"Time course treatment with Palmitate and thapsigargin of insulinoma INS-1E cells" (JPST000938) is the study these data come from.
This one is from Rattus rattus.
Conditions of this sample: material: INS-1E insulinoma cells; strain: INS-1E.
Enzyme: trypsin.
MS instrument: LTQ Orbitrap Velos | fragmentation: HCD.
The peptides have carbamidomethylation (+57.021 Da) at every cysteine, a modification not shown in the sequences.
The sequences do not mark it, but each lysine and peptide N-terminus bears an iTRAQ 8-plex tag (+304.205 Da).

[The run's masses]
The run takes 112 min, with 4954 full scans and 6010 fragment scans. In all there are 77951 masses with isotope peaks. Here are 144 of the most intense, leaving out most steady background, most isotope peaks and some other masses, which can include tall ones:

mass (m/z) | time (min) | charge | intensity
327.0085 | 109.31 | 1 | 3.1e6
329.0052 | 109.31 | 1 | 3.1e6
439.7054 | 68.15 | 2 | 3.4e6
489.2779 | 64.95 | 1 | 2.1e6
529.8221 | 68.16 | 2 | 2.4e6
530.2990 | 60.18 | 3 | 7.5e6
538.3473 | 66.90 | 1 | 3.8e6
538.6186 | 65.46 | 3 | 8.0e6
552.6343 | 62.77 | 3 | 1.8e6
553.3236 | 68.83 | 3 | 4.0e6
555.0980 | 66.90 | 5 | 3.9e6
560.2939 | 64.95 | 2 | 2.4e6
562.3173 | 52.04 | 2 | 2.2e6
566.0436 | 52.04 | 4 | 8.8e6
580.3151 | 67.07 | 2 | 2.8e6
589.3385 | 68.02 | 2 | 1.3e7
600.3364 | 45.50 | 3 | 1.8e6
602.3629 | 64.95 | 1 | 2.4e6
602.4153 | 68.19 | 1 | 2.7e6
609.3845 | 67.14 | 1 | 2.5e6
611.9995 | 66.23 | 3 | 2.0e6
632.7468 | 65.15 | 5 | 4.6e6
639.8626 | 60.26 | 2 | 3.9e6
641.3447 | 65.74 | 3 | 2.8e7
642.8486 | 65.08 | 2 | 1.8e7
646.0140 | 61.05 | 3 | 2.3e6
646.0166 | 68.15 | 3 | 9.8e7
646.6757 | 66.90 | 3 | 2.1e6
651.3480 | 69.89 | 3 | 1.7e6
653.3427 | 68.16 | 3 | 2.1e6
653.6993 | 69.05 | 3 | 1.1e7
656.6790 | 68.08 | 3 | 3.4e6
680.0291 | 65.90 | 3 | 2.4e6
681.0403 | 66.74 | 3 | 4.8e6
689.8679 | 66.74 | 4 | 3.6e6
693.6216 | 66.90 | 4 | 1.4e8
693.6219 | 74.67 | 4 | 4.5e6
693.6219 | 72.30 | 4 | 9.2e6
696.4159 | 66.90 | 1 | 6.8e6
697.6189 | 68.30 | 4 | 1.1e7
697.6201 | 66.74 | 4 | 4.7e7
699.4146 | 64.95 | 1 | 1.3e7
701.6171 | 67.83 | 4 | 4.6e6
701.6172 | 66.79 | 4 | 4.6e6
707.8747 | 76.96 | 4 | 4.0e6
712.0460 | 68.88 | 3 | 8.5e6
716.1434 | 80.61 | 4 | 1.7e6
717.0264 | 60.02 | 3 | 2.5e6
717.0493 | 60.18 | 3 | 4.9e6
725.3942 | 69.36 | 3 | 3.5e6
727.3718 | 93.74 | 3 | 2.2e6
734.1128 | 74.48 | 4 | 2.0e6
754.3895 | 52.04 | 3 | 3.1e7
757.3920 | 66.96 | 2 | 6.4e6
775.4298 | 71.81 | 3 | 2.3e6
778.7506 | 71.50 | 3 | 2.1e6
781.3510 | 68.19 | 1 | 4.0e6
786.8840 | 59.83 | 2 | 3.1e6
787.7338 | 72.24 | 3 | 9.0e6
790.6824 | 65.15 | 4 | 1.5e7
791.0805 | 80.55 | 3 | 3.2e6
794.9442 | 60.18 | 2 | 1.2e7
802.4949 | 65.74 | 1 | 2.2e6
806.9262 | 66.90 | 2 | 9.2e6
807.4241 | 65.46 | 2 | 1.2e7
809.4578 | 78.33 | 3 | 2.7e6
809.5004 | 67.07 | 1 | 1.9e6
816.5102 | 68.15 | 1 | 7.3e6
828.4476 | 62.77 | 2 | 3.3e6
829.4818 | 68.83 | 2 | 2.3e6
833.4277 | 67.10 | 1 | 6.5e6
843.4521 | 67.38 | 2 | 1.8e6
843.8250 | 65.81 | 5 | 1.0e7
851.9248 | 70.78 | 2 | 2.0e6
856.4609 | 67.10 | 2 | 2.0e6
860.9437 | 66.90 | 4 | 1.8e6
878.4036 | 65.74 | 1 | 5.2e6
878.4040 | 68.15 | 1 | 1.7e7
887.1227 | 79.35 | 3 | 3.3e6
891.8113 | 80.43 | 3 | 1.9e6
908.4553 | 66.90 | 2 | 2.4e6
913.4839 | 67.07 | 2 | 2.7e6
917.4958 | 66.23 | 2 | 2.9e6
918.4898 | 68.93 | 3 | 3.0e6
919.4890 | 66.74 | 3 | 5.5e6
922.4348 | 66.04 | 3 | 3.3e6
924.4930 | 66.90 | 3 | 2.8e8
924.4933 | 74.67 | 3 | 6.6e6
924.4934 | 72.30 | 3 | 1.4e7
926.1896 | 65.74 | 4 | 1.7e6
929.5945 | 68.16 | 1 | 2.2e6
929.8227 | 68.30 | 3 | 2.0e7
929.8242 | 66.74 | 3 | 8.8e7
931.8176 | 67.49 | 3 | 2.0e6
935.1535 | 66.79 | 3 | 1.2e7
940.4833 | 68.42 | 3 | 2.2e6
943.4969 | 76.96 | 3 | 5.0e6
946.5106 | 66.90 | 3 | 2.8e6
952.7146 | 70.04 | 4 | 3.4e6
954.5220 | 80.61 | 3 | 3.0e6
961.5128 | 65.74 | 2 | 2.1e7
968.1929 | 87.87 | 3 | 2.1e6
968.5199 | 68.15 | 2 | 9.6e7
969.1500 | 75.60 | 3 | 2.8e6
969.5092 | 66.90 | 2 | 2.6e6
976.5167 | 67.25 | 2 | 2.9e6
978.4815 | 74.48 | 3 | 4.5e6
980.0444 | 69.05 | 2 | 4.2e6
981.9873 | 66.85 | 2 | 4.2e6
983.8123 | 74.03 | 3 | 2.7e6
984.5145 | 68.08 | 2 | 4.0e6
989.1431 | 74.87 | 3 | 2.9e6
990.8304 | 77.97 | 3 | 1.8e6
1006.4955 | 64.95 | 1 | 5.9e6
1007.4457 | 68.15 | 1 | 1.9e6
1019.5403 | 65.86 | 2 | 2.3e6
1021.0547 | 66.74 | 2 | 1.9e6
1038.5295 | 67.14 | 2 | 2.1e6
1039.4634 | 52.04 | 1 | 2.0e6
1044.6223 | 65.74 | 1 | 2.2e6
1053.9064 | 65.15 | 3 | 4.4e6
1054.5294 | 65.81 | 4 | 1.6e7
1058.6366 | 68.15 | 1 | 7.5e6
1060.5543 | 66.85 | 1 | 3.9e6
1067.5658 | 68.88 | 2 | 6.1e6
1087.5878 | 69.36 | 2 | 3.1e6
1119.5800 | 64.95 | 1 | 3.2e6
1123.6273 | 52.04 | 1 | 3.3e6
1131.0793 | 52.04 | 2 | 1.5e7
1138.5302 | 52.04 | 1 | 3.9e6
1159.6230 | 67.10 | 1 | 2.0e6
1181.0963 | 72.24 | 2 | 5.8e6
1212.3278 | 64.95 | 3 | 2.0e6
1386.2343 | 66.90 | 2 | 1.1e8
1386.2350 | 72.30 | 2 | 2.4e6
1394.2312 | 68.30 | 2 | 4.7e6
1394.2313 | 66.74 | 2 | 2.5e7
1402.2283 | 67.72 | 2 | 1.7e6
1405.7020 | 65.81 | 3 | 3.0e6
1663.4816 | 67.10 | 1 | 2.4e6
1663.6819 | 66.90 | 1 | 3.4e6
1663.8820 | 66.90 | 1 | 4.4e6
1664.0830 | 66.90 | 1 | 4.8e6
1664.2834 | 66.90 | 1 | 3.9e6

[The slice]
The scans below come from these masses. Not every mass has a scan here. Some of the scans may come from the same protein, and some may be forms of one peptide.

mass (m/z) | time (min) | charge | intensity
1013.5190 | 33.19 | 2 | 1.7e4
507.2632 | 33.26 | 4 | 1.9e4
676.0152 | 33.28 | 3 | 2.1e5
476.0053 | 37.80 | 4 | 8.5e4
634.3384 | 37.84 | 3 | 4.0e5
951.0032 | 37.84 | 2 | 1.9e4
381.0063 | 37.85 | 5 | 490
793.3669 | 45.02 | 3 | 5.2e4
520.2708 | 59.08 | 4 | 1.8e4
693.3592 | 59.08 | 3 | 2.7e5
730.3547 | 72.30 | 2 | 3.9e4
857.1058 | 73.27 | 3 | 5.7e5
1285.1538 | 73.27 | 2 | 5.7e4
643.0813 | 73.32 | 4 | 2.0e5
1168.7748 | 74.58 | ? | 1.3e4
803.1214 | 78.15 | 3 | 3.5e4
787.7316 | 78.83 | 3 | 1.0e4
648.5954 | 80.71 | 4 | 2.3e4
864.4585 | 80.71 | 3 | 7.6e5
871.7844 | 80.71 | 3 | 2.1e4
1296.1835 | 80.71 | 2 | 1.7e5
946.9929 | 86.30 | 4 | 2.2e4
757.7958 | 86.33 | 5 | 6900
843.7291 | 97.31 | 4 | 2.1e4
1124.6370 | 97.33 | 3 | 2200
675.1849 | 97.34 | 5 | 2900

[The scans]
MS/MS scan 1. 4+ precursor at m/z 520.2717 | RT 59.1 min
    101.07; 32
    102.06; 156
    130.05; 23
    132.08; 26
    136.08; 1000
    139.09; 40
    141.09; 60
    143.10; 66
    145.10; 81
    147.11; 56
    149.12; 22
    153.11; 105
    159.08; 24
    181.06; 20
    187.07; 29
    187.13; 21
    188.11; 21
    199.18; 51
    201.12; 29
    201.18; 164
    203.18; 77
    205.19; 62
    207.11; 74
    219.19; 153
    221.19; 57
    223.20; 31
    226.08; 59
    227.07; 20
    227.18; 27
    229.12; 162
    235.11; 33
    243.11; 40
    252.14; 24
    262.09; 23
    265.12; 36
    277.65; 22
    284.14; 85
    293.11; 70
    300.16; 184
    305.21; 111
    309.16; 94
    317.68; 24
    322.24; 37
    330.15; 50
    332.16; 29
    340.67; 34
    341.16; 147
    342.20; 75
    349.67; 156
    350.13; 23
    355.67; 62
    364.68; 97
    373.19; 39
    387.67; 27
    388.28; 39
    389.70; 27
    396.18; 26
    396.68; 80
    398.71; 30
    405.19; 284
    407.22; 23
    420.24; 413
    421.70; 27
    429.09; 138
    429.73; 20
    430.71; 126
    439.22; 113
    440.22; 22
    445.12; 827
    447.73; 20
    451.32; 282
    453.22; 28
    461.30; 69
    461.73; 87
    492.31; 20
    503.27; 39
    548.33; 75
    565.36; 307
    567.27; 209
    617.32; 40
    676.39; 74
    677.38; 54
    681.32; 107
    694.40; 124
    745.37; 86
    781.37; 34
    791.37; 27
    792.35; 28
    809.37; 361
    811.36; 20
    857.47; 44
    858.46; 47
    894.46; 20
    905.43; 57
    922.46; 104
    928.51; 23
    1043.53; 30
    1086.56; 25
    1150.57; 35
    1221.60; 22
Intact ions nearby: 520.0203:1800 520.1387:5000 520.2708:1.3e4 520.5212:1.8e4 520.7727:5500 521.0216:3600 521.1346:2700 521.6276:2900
Assignment: DM(ox)NQILDAYENK
Est. probability: 99%
Labelled peaks: 101.07 imm. Q, 102.06 imm. E, 136.08 imm. Y, 300.16 internal LDA, 305.21 cleaved tag, 342.20 internal ILD, 350.13 internal DAY, 420.24 b1, 451.32 y1, 503.27 b2-CH4SO, 548.33 y2-NH3, 565.36 y2, 567.27 b2, 617.32 b3-CH4SO, 676.39 y3-H2O, 677.38 y3-NH3, 681.32 b3, 694.40 y3, 745.37 b4-CH4SO, 781.37 a4, 791.37 b4-H2O, 792.35 b4-NH3, 809.37 b4, 857.47 y4, 858.46 b5-CH4SO, 894.46 a5, 905.43 b5-NH3, 922.46 b5, 928.51 y5, 1043.53 y6, 1086.56 b7-CH4SO, 1150.57 b7, 1221.60 b8

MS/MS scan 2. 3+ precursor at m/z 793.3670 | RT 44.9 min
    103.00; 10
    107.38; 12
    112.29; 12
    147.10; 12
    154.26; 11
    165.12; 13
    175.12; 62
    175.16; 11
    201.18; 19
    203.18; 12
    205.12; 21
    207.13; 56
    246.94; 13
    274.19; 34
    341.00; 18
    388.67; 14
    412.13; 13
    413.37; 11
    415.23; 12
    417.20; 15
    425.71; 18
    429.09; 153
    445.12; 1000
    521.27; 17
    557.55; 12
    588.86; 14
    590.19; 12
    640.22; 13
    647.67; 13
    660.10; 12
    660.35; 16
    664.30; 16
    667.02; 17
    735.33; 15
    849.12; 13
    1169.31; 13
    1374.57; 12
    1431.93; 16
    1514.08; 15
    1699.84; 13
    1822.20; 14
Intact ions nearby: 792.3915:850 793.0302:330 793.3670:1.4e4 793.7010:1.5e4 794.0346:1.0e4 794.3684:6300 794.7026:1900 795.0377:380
Assignment: not identified

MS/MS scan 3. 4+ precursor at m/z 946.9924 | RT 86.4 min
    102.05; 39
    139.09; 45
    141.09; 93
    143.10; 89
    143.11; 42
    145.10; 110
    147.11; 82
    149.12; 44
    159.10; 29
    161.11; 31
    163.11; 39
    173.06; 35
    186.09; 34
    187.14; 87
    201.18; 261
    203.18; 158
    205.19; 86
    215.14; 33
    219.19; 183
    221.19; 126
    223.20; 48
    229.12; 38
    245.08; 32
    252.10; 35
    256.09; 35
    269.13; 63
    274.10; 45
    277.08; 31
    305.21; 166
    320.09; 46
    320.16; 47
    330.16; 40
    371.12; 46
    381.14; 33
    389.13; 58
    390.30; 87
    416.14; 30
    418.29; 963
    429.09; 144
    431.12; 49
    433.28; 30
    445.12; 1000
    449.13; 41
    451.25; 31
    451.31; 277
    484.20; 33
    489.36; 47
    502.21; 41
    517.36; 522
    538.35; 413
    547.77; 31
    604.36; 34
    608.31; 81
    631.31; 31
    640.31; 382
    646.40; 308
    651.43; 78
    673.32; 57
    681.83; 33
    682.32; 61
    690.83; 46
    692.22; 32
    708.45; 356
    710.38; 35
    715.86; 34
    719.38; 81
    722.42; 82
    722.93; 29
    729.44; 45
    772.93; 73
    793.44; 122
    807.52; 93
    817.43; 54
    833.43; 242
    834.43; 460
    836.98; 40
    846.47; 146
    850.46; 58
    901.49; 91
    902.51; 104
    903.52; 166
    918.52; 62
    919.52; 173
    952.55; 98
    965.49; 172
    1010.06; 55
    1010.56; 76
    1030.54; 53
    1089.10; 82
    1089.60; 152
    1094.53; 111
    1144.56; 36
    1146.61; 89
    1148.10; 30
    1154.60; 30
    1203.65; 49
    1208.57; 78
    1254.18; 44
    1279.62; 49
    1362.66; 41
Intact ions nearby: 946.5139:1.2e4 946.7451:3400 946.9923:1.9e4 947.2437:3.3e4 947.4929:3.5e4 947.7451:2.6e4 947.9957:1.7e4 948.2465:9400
Assignment: IVEM(ox)GDENATLDGTDVLFTGREFFVGLSK
Est. probability: 99%
Labelled peaks: 102.05 imm. E, 256.09 internal DGT-H2O, 274.10 internal DGT, 305.21 cleaved tag, 320.09 internal M(ox)GD, 330.16 internal TLD, 389.13 internal DGTD, 390.30 a1, 416.14 internal GDEN, 418.29 b1, 449.13 internal EM(ox)GD, 451.31 y1, 489.36 a2, 517.36 b2, 538.35 y2, 646.40 b3, 651.43 y3, 708.45 y4, 722.42 y10++, 722.93 y10++ isotope, 729.44 b4-CH4SO, 772.93 y11++, 793.44 b4, 807.52 y5, 846.47 y12++, 850.46 b5, 901.49 b6-CH4SO, 952.55 y14++, 965.49 b6, 1010.06 y15++, 1010.56 y15++ isotope, 1030.54 b7-CH4SO, 1089.10 y17++, 1089.60 y17++ isotope, 1094.53 b7, 1144.56 b8-CH4SO, 1146.61 y18++, 1208.57 b8, 1279.62 b9, 1362.66 b10-H2O

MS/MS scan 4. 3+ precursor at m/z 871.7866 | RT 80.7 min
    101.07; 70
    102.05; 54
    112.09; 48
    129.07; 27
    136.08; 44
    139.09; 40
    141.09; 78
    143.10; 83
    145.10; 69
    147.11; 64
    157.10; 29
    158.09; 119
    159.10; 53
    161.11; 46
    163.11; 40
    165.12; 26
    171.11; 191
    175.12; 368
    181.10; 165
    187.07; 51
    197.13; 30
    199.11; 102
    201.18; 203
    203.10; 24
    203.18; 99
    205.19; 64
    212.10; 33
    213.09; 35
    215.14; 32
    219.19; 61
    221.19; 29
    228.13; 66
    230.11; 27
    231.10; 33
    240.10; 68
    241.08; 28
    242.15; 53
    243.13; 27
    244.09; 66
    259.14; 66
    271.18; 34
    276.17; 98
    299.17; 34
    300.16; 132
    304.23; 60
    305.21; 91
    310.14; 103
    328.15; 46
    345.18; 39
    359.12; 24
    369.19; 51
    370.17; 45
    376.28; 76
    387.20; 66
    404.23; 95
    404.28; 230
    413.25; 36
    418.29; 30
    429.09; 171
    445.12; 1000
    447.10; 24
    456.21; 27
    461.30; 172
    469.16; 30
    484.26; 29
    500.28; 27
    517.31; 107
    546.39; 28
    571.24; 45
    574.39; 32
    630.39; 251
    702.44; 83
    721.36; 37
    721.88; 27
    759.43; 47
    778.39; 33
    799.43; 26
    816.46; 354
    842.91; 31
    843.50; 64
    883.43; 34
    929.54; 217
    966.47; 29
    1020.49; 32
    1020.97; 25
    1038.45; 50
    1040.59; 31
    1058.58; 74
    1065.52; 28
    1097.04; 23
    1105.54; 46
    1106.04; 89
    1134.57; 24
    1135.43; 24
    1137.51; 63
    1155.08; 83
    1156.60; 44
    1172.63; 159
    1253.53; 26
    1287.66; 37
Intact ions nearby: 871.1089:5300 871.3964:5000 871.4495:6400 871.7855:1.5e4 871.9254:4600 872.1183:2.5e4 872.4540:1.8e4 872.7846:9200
Assignment: VGIGAFPTEQDNEIGELLQTR plus a sodium ion in place of a proton (+21.982 Da), site not determined
Est. probability: 90%
Labelled peaks: 101.07 imm. Q, 102.05 imm. E, 112.09 imm. R-NH3, 158.09 y1-NH3, 175.12 y1, 228.13 internal GIG, 242.15 internal IGA, 259.14 y2-NH3, 276.17 y2, 299.17 internal GIGA, 300.16 internal EIG, 305.21 cleaved tag, 359.12 internal DNE, 376.28 a1, 387.20 y3-NH3, 404.23 y3, 404.28 b1, 413.25 internal IGEL, 461.30 b2, 500.28 y4-NH3, 517.31 y4, 546.39 a3, 574.39 b3, 630.39 y5, 702.44 b5, 759.43 y6, 799.43 y7-NH3, 816.46 y7, 929.54 y8, 1020.49 y18++, 1058.58 y9, 1097.04 y20-NH3++, 1105.54 y20++, 1106.04 y20++ isotope, 1172.63 y10, 1287.66 y11

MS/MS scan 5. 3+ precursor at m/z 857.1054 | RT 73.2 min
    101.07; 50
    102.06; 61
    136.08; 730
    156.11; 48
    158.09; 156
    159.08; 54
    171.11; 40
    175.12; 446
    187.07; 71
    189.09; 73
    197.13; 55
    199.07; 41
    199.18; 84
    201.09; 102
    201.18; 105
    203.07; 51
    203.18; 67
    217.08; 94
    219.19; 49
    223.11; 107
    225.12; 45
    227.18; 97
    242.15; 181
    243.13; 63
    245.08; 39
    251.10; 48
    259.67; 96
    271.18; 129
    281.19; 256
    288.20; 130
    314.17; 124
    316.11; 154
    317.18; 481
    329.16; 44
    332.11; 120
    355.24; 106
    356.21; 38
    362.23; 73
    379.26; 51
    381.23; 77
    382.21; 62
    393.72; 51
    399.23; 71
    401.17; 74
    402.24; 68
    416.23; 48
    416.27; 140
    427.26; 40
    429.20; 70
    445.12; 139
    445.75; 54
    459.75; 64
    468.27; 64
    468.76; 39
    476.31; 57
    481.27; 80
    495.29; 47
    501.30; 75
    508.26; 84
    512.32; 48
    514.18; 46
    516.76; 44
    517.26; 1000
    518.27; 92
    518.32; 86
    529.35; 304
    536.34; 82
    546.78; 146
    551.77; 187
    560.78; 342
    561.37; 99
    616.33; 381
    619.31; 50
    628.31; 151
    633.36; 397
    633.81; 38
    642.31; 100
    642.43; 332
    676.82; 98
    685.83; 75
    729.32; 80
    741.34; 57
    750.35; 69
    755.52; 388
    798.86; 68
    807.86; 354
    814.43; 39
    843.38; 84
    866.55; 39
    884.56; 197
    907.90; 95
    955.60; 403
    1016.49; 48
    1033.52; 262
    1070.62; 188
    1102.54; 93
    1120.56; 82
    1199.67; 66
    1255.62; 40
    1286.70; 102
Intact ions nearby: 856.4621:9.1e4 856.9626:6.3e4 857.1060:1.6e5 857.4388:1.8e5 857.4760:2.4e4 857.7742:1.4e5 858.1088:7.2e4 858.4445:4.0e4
Assignment: GRDPTSDSYSEDAELLLQIR
Est. probability: 99%
Labelled peaks: 101.07 imm. Q, 102.06 imm. E, 136.08 imm. Y, 158.09 y1-NH3, 159.08 internal DA-CO, 175.12 y1, 187.07 internal DA, 189.09 internal TS, 199.07 internal SE-H2O, 199.18 internal LL-CO, 201.09 internal AE, 203.07 internal SD, 217.08 internal SE, 223.11 internal SY-CO, 225.12 internal EL-H2O, 227.18 internal LL, 242.15 internal LQ, 243.13 internal EL, 245.08 internal ED, 251.10 internal SY, 259.67 b2++, 271.18 y2-NH3, 288.20 y2, 314.17 internal AEL, 316.11 internal EDA, 317.18 b3++, 332.11 internal SED, 355.24 internal LLQ, 356.21 internal ELL, 362.23 b1, 399.23 y3-NH3, 401.17 internal DPTS, 416.27 y3, 427.26 internal AELL, 429.20 internal DAEL, 459.75 b6++, 501.30 b2-NH3, 508.26 b7-H2O++, 512.32 y4-NH3, 517.26 b7++, 529.35 y4, 551.77 b8-H2O++, 560.78 b8++, 616.33 b3-NH3, 633.36 b3, 633.81 b9-NH3++, 642.31 b9++, 642.43 y5, 676.82 b10-H2O++, 685.83 b10++, 741.34 b11-H2O++, 750.35 b11++, 755.52 y6, 798.86 b12-H2O++, 807.86 b12++, 814.43 b5-NH3, 843.38 b13++, 866.55 y7-H2O, 884.56 y7, 907.90 b14++, 955.60 y8, 1016.49 b7-NH3, 1033.52 b7, 1070.62 y9, 1102.54 b8-H2O, 1120.56 b8, 1199.67 y10, 1286.70 y11

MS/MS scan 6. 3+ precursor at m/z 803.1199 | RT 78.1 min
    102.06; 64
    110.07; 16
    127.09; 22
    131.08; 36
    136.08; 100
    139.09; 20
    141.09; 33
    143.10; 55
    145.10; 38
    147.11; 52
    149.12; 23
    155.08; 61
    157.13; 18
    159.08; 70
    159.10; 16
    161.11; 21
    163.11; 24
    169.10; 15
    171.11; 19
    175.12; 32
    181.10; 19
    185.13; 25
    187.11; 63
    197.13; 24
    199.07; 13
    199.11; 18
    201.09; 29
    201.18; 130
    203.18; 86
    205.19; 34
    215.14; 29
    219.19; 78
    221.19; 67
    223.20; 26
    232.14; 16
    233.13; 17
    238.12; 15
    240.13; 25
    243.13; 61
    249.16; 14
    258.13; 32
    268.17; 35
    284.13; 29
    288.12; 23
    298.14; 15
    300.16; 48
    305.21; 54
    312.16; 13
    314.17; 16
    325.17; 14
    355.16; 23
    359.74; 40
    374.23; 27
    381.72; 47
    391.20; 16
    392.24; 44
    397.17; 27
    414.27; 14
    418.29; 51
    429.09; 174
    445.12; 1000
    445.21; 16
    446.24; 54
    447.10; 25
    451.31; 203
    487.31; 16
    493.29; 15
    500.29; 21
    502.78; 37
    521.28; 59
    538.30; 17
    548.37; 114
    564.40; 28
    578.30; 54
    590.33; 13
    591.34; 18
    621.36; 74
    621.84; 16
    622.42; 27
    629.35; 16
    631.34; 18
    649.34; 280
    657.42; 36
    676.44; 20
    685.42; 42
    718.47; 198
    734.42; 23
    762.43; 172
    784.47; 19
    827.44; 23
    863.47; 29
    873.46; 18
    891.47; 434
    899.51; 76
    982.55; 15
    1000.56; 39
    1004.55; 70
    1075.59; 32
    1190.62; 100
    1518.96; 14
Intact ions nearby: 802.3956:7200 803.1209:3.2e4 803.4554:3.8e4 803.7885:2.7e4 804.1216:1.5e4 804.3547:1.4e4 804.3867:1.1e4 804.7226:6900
Assignment: SEGALELADVSAELPGLK
Est. probability: 99%
Labelled peaks: 102.06 imm. E, 268.17 internal LPG, 288.12 internal SAE, 300.16 internal LAD, 305.21 cleaved tag, 314.17 internal ALE, 359.74 y4++, 392.24 b1, 451.31 y1, 493.29 a2, 521.28 b2, 564.40 y2, 578.30 b3, 631.34 b4-H2O, 649.34 b4, 718.47 y4, 734.42 a5, 762.43 b5, 863.47 a6, 873.46 b6-H2O, 891.47 b6, 1004.55 b7, 1075.59 b8, 1190.62 b9

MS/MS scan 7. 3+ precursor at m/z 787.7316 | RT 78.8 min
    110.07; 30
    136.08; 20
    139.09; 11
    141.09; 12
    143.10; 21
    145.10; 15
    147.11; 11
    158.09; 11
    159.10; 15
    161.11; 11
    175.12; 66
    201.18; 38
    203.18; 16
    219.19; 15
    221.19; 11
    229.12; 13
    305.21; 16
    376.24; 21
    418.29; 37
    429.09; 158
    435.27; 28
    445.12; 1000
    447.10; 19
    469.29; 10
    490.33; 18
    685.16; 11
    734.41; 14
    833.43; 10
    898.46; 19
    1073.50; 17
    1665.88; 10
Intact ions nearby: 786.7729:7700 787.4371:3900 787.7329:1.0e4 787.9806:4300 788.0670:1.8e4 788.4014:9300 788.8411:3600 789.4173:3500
Assignment: unknown

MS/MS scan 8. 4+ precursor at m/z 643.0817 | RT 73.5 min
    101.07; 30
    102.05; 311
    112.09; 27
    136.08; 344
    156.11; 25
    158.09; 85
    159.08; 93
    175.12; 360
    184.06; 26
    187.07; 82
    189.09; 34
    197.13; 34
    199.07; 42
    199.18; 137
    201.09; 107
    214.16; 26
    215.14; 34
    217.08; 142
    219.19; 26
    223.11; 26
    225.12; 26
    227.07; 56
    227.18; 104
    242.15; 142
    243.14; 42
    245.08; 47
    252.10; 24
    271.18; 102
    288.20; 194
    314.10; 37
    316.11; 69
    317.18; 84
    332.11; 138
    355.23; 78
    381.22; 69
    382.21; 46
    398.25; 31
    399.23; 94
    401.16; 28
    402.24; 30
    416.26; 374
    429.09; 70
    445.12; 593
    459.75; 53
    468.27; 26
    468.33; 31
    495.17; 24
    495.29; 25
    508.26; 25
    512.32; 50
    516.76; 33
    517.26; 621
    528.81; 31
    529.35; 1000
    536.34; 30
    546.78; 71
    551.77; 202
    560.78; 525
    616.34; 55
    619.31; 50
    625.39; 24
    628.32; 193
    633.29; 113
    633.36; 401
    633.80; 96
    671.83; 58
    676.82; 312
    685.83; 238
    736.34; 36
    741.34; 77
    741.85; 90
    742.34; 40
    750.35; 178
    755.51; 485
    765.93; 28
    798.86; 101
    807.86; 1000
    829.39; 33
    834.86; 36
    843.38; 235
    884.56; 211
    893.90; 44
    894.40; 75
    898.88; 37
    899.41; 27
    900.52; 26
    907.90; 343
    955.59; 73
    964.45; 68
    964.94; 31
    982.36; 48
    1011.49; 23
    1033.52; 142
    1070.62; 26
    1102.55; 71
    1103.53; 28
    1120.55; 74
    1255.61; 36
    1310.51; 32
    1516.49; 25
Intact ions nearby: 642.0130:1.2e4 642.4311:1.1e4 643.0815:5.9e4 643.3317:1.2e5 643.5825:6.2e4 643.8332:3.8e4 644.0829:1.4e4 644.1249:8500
The same neutral mass as scan 5, at another charge and at about the same time. The peaks in common include scan 5's y1, y2, y3, y4, y6, y7, y8 and y9.
Assignment: GRDPTSDSYSEDAELLLQIR
Est. probability: 99%
Labelled peaks: 101.07 imm. Q, 102.05 imm. E, 112.09 imm. R-NH3, 136.08 imm. Y, 158.09 y1-NH3, 159.08 internal DA-CO, 175.12 y1, 187.07 internal DA, 189.09 internal TS, 199.07 internal SE-H2O, 199.18 internal LL-CO, 201.09 internal AE, 214.16 internal LQ-CO, 215.14 internal EL-CO, 217.08 internal SE, 225.12 internal EL-H2O, 227.07 internal ED-H2O, 227.18 internal LL, 242.15 internal LQ, 243.14 internal EL, 245.08 internal ED, 271.18 y2-NH3, 288.20 y2, 314.10 internal SED-H2O, 316.11 internal EDA, 317.18 b3++, 332.11 internal SED, 355.23 internal LLQ, 398.25 y3-H2O, 399.23 y3-NH3, 401.16 internal DPTS, 416.26 y3, 459.75 b6++, 495.17 internal YSED, 508.26 b7-H2O++, 512.32 y4-NH3, 517.26 b7++, 529.35 y4, 551.77 b8-H2O++, 560.78 b8++, 616.34 b3-NH3, 633.36 b3, 633.80 b9-NH3++, 676.82 b10-H2O++, 685.83 b10++, 741.34 b11-H2O++, 741.85 b11-NH3++, 742.34 b11-NH3++ isotope, 750.35 b11++, 755.51 y6, 798.86 b12-H2O++, 807.86 b12++, 834.86 b13-NH3++, 843.38 b13++, 884.56 y7, 907.90 b14++, 955.59 y8, 964.45 b15++, 964.94 b15++ isotope, 1033.52 b7, 1070.62 y9, 1102.55 b8-H2O, 1103.53 b8-NH3, 1120.55 b8

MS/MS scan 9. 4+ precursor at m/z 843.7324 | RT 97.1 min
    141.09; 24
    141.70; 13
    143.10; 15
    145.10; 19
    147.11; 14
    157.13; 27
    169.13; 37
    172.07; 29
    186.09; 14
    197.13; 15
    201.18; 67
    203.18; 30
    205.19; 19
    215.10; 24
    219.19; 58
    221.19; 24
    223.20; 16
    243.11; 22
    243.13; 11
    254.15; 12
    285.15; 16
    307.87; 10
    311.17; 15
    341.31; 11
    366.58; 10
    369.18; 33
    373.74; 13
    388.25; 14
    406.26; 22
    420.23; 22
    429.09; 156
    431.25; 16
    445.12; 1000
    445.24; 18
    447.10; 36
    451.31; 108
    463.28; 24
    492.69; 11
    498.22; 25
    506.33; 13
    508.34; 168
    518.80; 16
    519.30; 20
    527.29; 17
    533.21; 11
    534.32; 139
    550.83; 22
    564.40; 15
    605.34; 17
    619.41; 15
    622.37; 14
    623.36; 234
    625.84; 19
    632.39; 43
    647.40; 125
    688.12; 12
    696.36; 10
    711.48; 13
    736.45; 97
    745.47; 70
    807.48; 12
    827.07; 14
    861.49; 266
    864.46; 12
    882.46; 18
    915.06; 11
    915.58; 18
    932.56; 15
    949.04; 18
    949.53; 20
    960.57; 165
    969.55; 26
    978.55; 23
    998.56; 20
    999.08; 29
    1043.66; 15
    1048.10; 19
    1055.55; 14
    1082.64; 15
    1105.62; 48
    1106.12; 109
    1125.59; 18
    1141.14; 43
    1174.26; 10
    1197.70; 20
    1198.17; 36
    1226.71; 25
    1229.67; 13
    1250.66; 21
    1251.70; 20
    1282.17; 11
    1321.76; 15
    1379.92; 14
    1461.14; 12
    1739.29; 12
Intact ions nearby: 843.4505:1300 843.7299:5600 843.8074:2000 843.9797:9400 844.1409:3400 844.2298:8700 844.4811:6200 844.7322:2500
Assignment: TGAIVDVPVGDELLGRVVDALGNAIDGK
Est. probability: 99%
Labelled peaks: 243.11 internal GNA, 254.15 internal PVG, 285.15 internal LGN, 369.18 internal PVGD, 406.26 b1, 451.31 y1, 463.28 b2, 498.22 internal PVGDE, 506.33 a3, 508.34 y2, 534.32 b3, 605.34 y3-H2O, 619.41 a4, 623.36 y3, 647.40 b4, 736.45 y4, 807.48 y5, 861.49 b6, 932.56 a7, 949.04 b16++, 949.53 y16-NH3++, 960.57 b7, 978.55 y7, 998.56 b17++, 999.08 b17++ isotope, 1048.10 b18++, 1105.62 b19++, 1106.12 b19++ isotope, 1141.14 b20++, 1197.70 b21++, 1198.17 y21-NH3++

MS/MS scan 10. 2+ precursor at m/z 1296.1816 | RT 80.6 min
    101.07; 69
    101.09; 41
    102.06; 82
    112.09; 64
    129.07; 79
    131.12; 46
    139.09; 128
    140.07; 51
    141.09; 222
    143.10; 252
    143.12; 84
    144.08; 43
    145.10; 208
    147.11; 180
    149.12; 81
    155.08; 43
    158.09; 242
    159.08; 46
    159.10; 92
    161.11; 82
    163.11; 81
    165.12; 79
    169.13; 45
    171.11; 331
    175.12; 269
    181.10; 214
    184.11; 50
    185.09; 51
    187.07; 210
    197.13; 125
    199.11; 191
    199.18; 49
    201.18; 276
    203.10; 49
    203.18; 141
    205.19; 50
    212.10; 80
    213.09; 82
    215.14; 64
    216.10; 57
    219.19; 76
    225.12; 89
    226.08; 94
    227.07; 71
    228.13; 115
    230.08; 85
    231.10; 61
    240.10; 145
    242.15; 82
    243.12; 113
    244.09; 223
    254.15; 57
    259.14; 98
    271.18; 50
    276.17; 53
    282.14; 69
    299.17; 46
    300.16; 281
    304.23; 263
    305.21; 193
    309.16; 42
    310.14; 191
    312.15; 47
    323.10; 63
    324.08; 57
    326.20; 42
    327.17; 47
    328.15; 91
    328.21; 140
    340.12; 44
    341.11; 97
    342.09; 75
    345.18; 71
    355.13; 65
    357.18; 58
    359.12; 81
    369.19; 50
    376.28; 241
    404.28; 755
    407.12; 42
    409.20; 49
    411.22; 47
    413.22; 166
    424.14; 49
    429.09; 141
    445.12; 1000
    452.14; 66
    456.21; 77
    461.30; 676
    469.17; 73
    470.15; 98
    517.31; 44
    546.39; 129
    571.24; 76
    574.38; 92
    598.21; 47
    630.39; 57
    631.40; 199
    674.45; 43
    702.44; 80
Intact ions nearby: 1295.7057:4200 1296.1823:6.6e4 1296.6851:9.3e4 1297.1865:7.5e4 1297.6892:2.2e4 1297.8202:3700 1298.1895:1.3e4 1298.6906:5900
Compared with scan 4, this peptide measures about 21.99 Da lighter. Recurring here: that scan's b1, b2, b3, b5, y1, y2, y4 and y5.
Assignment: VGIGAFPTEQDNEIGELLQTR
Est. probability: 90%
Labelled peaks: 101.07 imm. Q, 102.06 imm. E, 112.09 imm. R-NH3, 158.09 y1-NH3, 175.12 y1, 228.13 internal GIG, 242.15 internal IGA, 259.14 y2-NH3, 276.17 y2, 282.14 internal EIG-H2O, 299.17 internal GIGA, 300.16 internal EIG, 305.21 cleaved tag, 310.14 internal PTE-H2O, 328.15 internal PTE, 341.11 internal DNE-H2O, 357.18 internal NEI, 359.12 internal DNE, 376.28 a1, 404.28 b1, 456.21 internal PTEQ, 461.30 b2, 517.31 y4, 546.39 a3, 571.24 internal PTEQD, 574.38 b3, 630.39 y5, 631.40 b4, 674.45 a5, 702.44 b5

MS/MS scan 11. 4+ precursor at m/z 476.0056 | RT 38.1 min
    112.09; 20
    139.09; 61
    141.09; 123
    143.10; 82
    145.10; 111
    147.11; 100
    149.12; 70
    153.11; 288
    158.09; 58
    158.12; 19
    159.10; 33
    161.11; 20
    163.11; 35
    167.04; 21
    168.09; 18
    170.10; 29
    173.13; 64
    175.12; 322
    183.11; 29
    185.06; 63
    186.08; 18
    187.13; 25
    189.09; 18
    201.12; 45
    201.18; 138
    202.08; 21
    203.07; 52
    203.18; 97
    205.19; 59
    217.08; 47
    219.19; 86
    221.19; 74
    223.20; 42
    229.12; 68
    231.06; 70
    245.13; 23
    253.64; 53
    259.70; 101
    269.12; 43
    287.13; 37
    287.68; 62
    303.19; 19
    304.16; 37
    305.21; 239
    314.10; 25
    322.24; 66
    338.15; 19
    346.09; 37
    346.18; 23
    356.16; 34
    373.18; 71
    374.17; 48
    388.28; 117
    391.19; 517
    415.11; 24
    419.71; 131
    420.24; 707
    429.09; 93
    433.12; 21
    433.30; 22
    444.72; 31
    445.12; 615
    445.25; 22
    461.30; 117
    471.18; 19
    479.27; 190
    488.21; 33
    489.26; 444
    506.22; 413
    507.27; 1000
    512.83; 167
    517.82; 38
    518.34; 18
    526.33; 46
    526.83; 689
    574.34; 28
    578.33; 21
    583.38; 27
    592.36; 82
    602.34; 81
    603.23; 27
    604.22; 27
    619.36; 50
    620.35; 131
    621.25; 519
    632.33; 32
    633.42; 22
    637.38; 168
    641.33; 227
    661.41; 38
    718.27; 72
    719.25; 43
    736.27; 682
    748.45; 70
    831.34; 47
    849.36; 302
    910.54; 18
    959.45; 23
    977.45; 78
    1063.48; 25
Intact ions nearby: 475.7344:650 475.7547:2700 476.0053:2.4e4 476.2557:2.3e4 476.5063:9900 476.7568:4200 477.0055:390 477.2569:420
Assignment: DSIKLDDDSER
Est. probability: 99%
Labelled peaks: 112.09 imm. R-NH3, 158.09 y1-NH3, 173.13 internal SI-CO, 175.12 y1, 183.11 internal SI-H2O, 185.06 internal DS-H2O, 189.09 internal SE-CO, 201.12 internal SI, 203.07 internal DS, 217.08 internal SE, 229.12 internal LD, 231.06 internal DD, 287.13 y2-NH3, 304.16 y2, 305.21 cleaved tag, 346.09 internal DDD, 373.18 y3-H2O, 374.17 y3-NH3, 391.19 y3, 420.24 b1, 433.12 internal DDDS, 479.27 a2, 488.21 y4-H2O, 489.26 b2-H2O, 506.22 y4, 507.27 b2, 517.82 b4-H2O++, 526.83 b4++, 583.38 b5++, 592.36 a3, 602.34 b3-H2O, 603.23 y5-H2O, 604.22 y5-NH3, 620.35 b3, 621.25 y5, 632.33 y8-H2O++, 633.42 internal SIK, 641.33 y8++, 661.41 internal KLD, 718.27 y6-H2O, 719.25 y6-NH3, 736.27 y6, 831.34 y7-H2O, 849.36 y7

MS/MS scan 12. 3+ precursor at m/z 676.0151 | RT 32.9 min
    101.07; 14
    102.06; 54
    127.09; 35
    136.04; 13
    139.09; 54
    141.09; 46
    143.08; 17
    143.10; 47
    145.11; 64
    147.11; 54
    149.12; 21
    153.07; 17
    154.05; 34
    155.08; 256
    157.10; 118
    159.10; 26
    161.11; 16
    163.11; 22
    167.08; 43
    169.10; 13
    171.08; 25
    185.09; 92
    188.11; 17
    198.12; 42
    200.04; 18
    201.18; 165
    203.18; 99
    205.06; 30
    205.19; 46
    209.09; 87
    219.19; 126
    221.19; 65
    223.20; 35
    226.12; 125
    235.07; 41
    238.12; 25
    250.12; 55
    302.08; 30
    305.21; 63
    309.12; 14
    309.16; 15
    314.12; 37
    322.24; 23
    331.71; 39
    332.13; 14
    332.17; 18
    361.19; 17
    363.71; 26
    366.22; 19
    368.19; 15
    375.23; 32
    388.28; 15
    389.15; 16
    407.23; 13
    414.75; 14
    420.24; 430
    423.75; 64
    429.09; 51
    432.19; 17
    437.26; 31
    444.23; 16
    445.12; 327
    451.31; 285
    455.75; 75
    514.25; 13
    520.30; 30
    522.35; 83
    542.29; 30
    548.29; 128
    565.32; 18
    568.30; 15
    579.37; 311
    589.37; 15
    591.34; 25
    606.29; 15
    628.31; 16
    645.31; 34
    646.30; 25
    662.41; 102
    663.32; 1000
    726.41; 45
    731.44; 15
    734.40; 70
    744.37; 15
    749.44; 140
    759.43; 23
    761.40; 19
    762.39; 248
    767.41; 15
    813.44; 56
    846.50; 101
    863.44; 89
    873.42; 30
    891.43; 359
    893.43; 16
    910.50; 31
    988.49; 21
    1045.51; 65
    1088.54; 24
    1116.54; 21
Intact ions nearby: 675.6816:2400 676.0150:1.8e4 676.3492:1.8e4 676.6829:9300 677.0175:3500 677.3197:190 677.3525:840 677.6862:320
Assignment: DQDVEPGAPSM(ox)GAK
Est. probability: 99%
Labelled peaks: 101.07 imm. Q, 102.06 imm. E, 127.09 internal PG-CO, 155.08 internal PG, 157.10 internal PS-CO, 167.08 internal PS-H2O, 169.10 internal AP, 185.09 internal PS, 205.06 internal M(ox)G, 226.12 internal PGA, 235.07 internal SM(ox), 305.21 cleaved tag, 314.12 internal PSM(ox)-H2O, 331.71 y4-CH4SO++, 332.13 internal PSM(ox), 363.71 y4++, 375.23 y5-CH4SO++, 389.15 internal PSM(ox)G, 407.23 y5++, 420.24 b1, 423.75 y6-CH4SO++, 451.31 y1, 455.75 y6++, 520.30 a2, 522.35 y2, 548.29 b2, 568.30 y9++, 579.37 y3, 645.31 b3-H2O, 646.30 b3-NH3, 662.41 y4-CH4SO, 663.32 b3, 726.41 y4, 734.40 a4, 744.37 b4-H2O, 749.44 y5-CH4SO, 762.39 b4, 813.44 y5, 846.50 y6-CH4SO, 863.44 a5, 873.42 b5-H2O, 891.43 b5, 910.50 y6, 988.49 b6, 1045.51 b7, 1088.54 a8, 1116.54 b8

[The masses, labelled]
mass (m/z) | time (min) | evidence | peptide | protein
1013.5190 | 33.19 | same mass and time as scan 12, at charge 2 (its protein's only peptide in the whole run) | DQDVEPGAPSM(ox)GAK | Eprs1 (rests on one peptide)
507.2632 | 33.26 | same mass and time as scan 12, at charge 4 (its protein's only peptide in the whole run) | DQDVEPGAPSM(ox)GAK | Eprs1 (rests on one peptide)
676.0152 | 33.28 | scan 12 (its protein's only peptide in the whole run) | DQDVEPGAPSM(ox)GAK | Eprs1 (rests on one peptide)
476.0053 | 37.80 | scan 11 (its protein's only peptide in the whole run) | DSIKLDDDSER | Cand1 (rests on one peptide)
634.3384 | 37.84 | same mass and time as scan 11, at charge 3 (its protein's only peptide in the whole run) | DSIKLDDDSER | Cand1 (rests on one peptide)
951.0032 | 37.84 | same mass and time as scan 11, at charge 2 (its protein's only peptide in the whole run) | DSIKLDDDSER | Cand1 (rests on one peptide)
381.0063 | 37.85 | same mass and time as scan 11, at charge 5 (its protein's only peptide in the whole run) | DSIKLDDDSER | Cand1 (rests on one peptide)
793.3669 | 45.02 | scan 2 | unassigned | -
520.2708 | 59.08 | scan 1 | DM(ox)NQILDAYENK | Wars1
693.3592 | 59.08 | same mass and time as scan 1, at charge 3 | DM(ox)NQILDAYENK | Wars1
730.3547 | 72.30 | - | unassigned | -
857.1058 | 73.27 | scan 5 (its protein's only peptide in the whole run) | GRDPTSDSYSEDAELLLQIR | Sae1 (rests on one peptide)
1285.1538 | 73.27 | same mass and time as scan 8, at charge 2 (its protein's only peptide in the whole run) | GRDPTSDSYSEDAELLLQIR | Sae1 (rests on one peptide)
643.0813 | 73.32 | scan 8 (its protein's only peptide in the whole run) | GRDPTSDSYSEDAELLLQIR | Sae1 (rests on one peptide)
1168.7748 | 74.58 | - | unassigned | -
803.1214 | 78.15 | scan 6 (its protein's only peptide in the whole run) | SEGALELADVSAELPGLK | Nsun2 (rests on one peptide)
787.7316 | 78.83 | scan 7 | unassigned | -
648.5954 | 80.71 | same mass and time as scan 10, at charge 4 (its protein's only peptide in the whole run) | VGIGAFPTEQDNEIGELLQTR | Adss2 (rests on one peptide)
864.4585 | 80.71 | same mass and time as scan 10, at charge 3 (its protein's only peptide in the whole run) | VGIGAFPTEQDNEIGELLQTR | Adss2 (rests on one peptide)
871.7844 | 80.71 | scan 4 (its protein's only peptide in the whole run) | VGIGAFPTEQDNEIGELLQTR with a sodium ion in place of a proton (+21.982 Da); the site is not settled | Adss2 (rests on one peptide)
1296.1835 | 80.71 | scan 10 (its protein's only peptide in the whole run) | VGIGAFPTEQDNEIGELLQTR | Adss2 (rests on one peptide)
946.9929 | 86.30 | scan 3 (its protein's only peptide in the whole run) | IVEM(ox)GDENATLDGTDVLFTGREFFVGLSK | Ddah2 (rests on one peptide)
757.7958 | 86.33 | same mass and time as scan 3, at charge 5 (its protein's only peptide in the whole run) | IVEM(ox)GDENATLDGTDVLFTGREFFVGLSK | Ddah2 (rests on one peptide)
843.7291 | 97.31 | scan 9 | TGAIVDVPVGDELLGRVVDALGNAIDGK | Atp5f1a
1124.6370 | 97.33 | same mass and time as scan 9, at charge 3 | TGAIVDVPVGDELLGRVVDALGNAIDGK | Atp5f1a
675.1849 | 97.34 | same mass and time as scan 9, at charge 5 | TGAIVDVPVGDELLGRVVDALGNAIDGK | Atp5f1a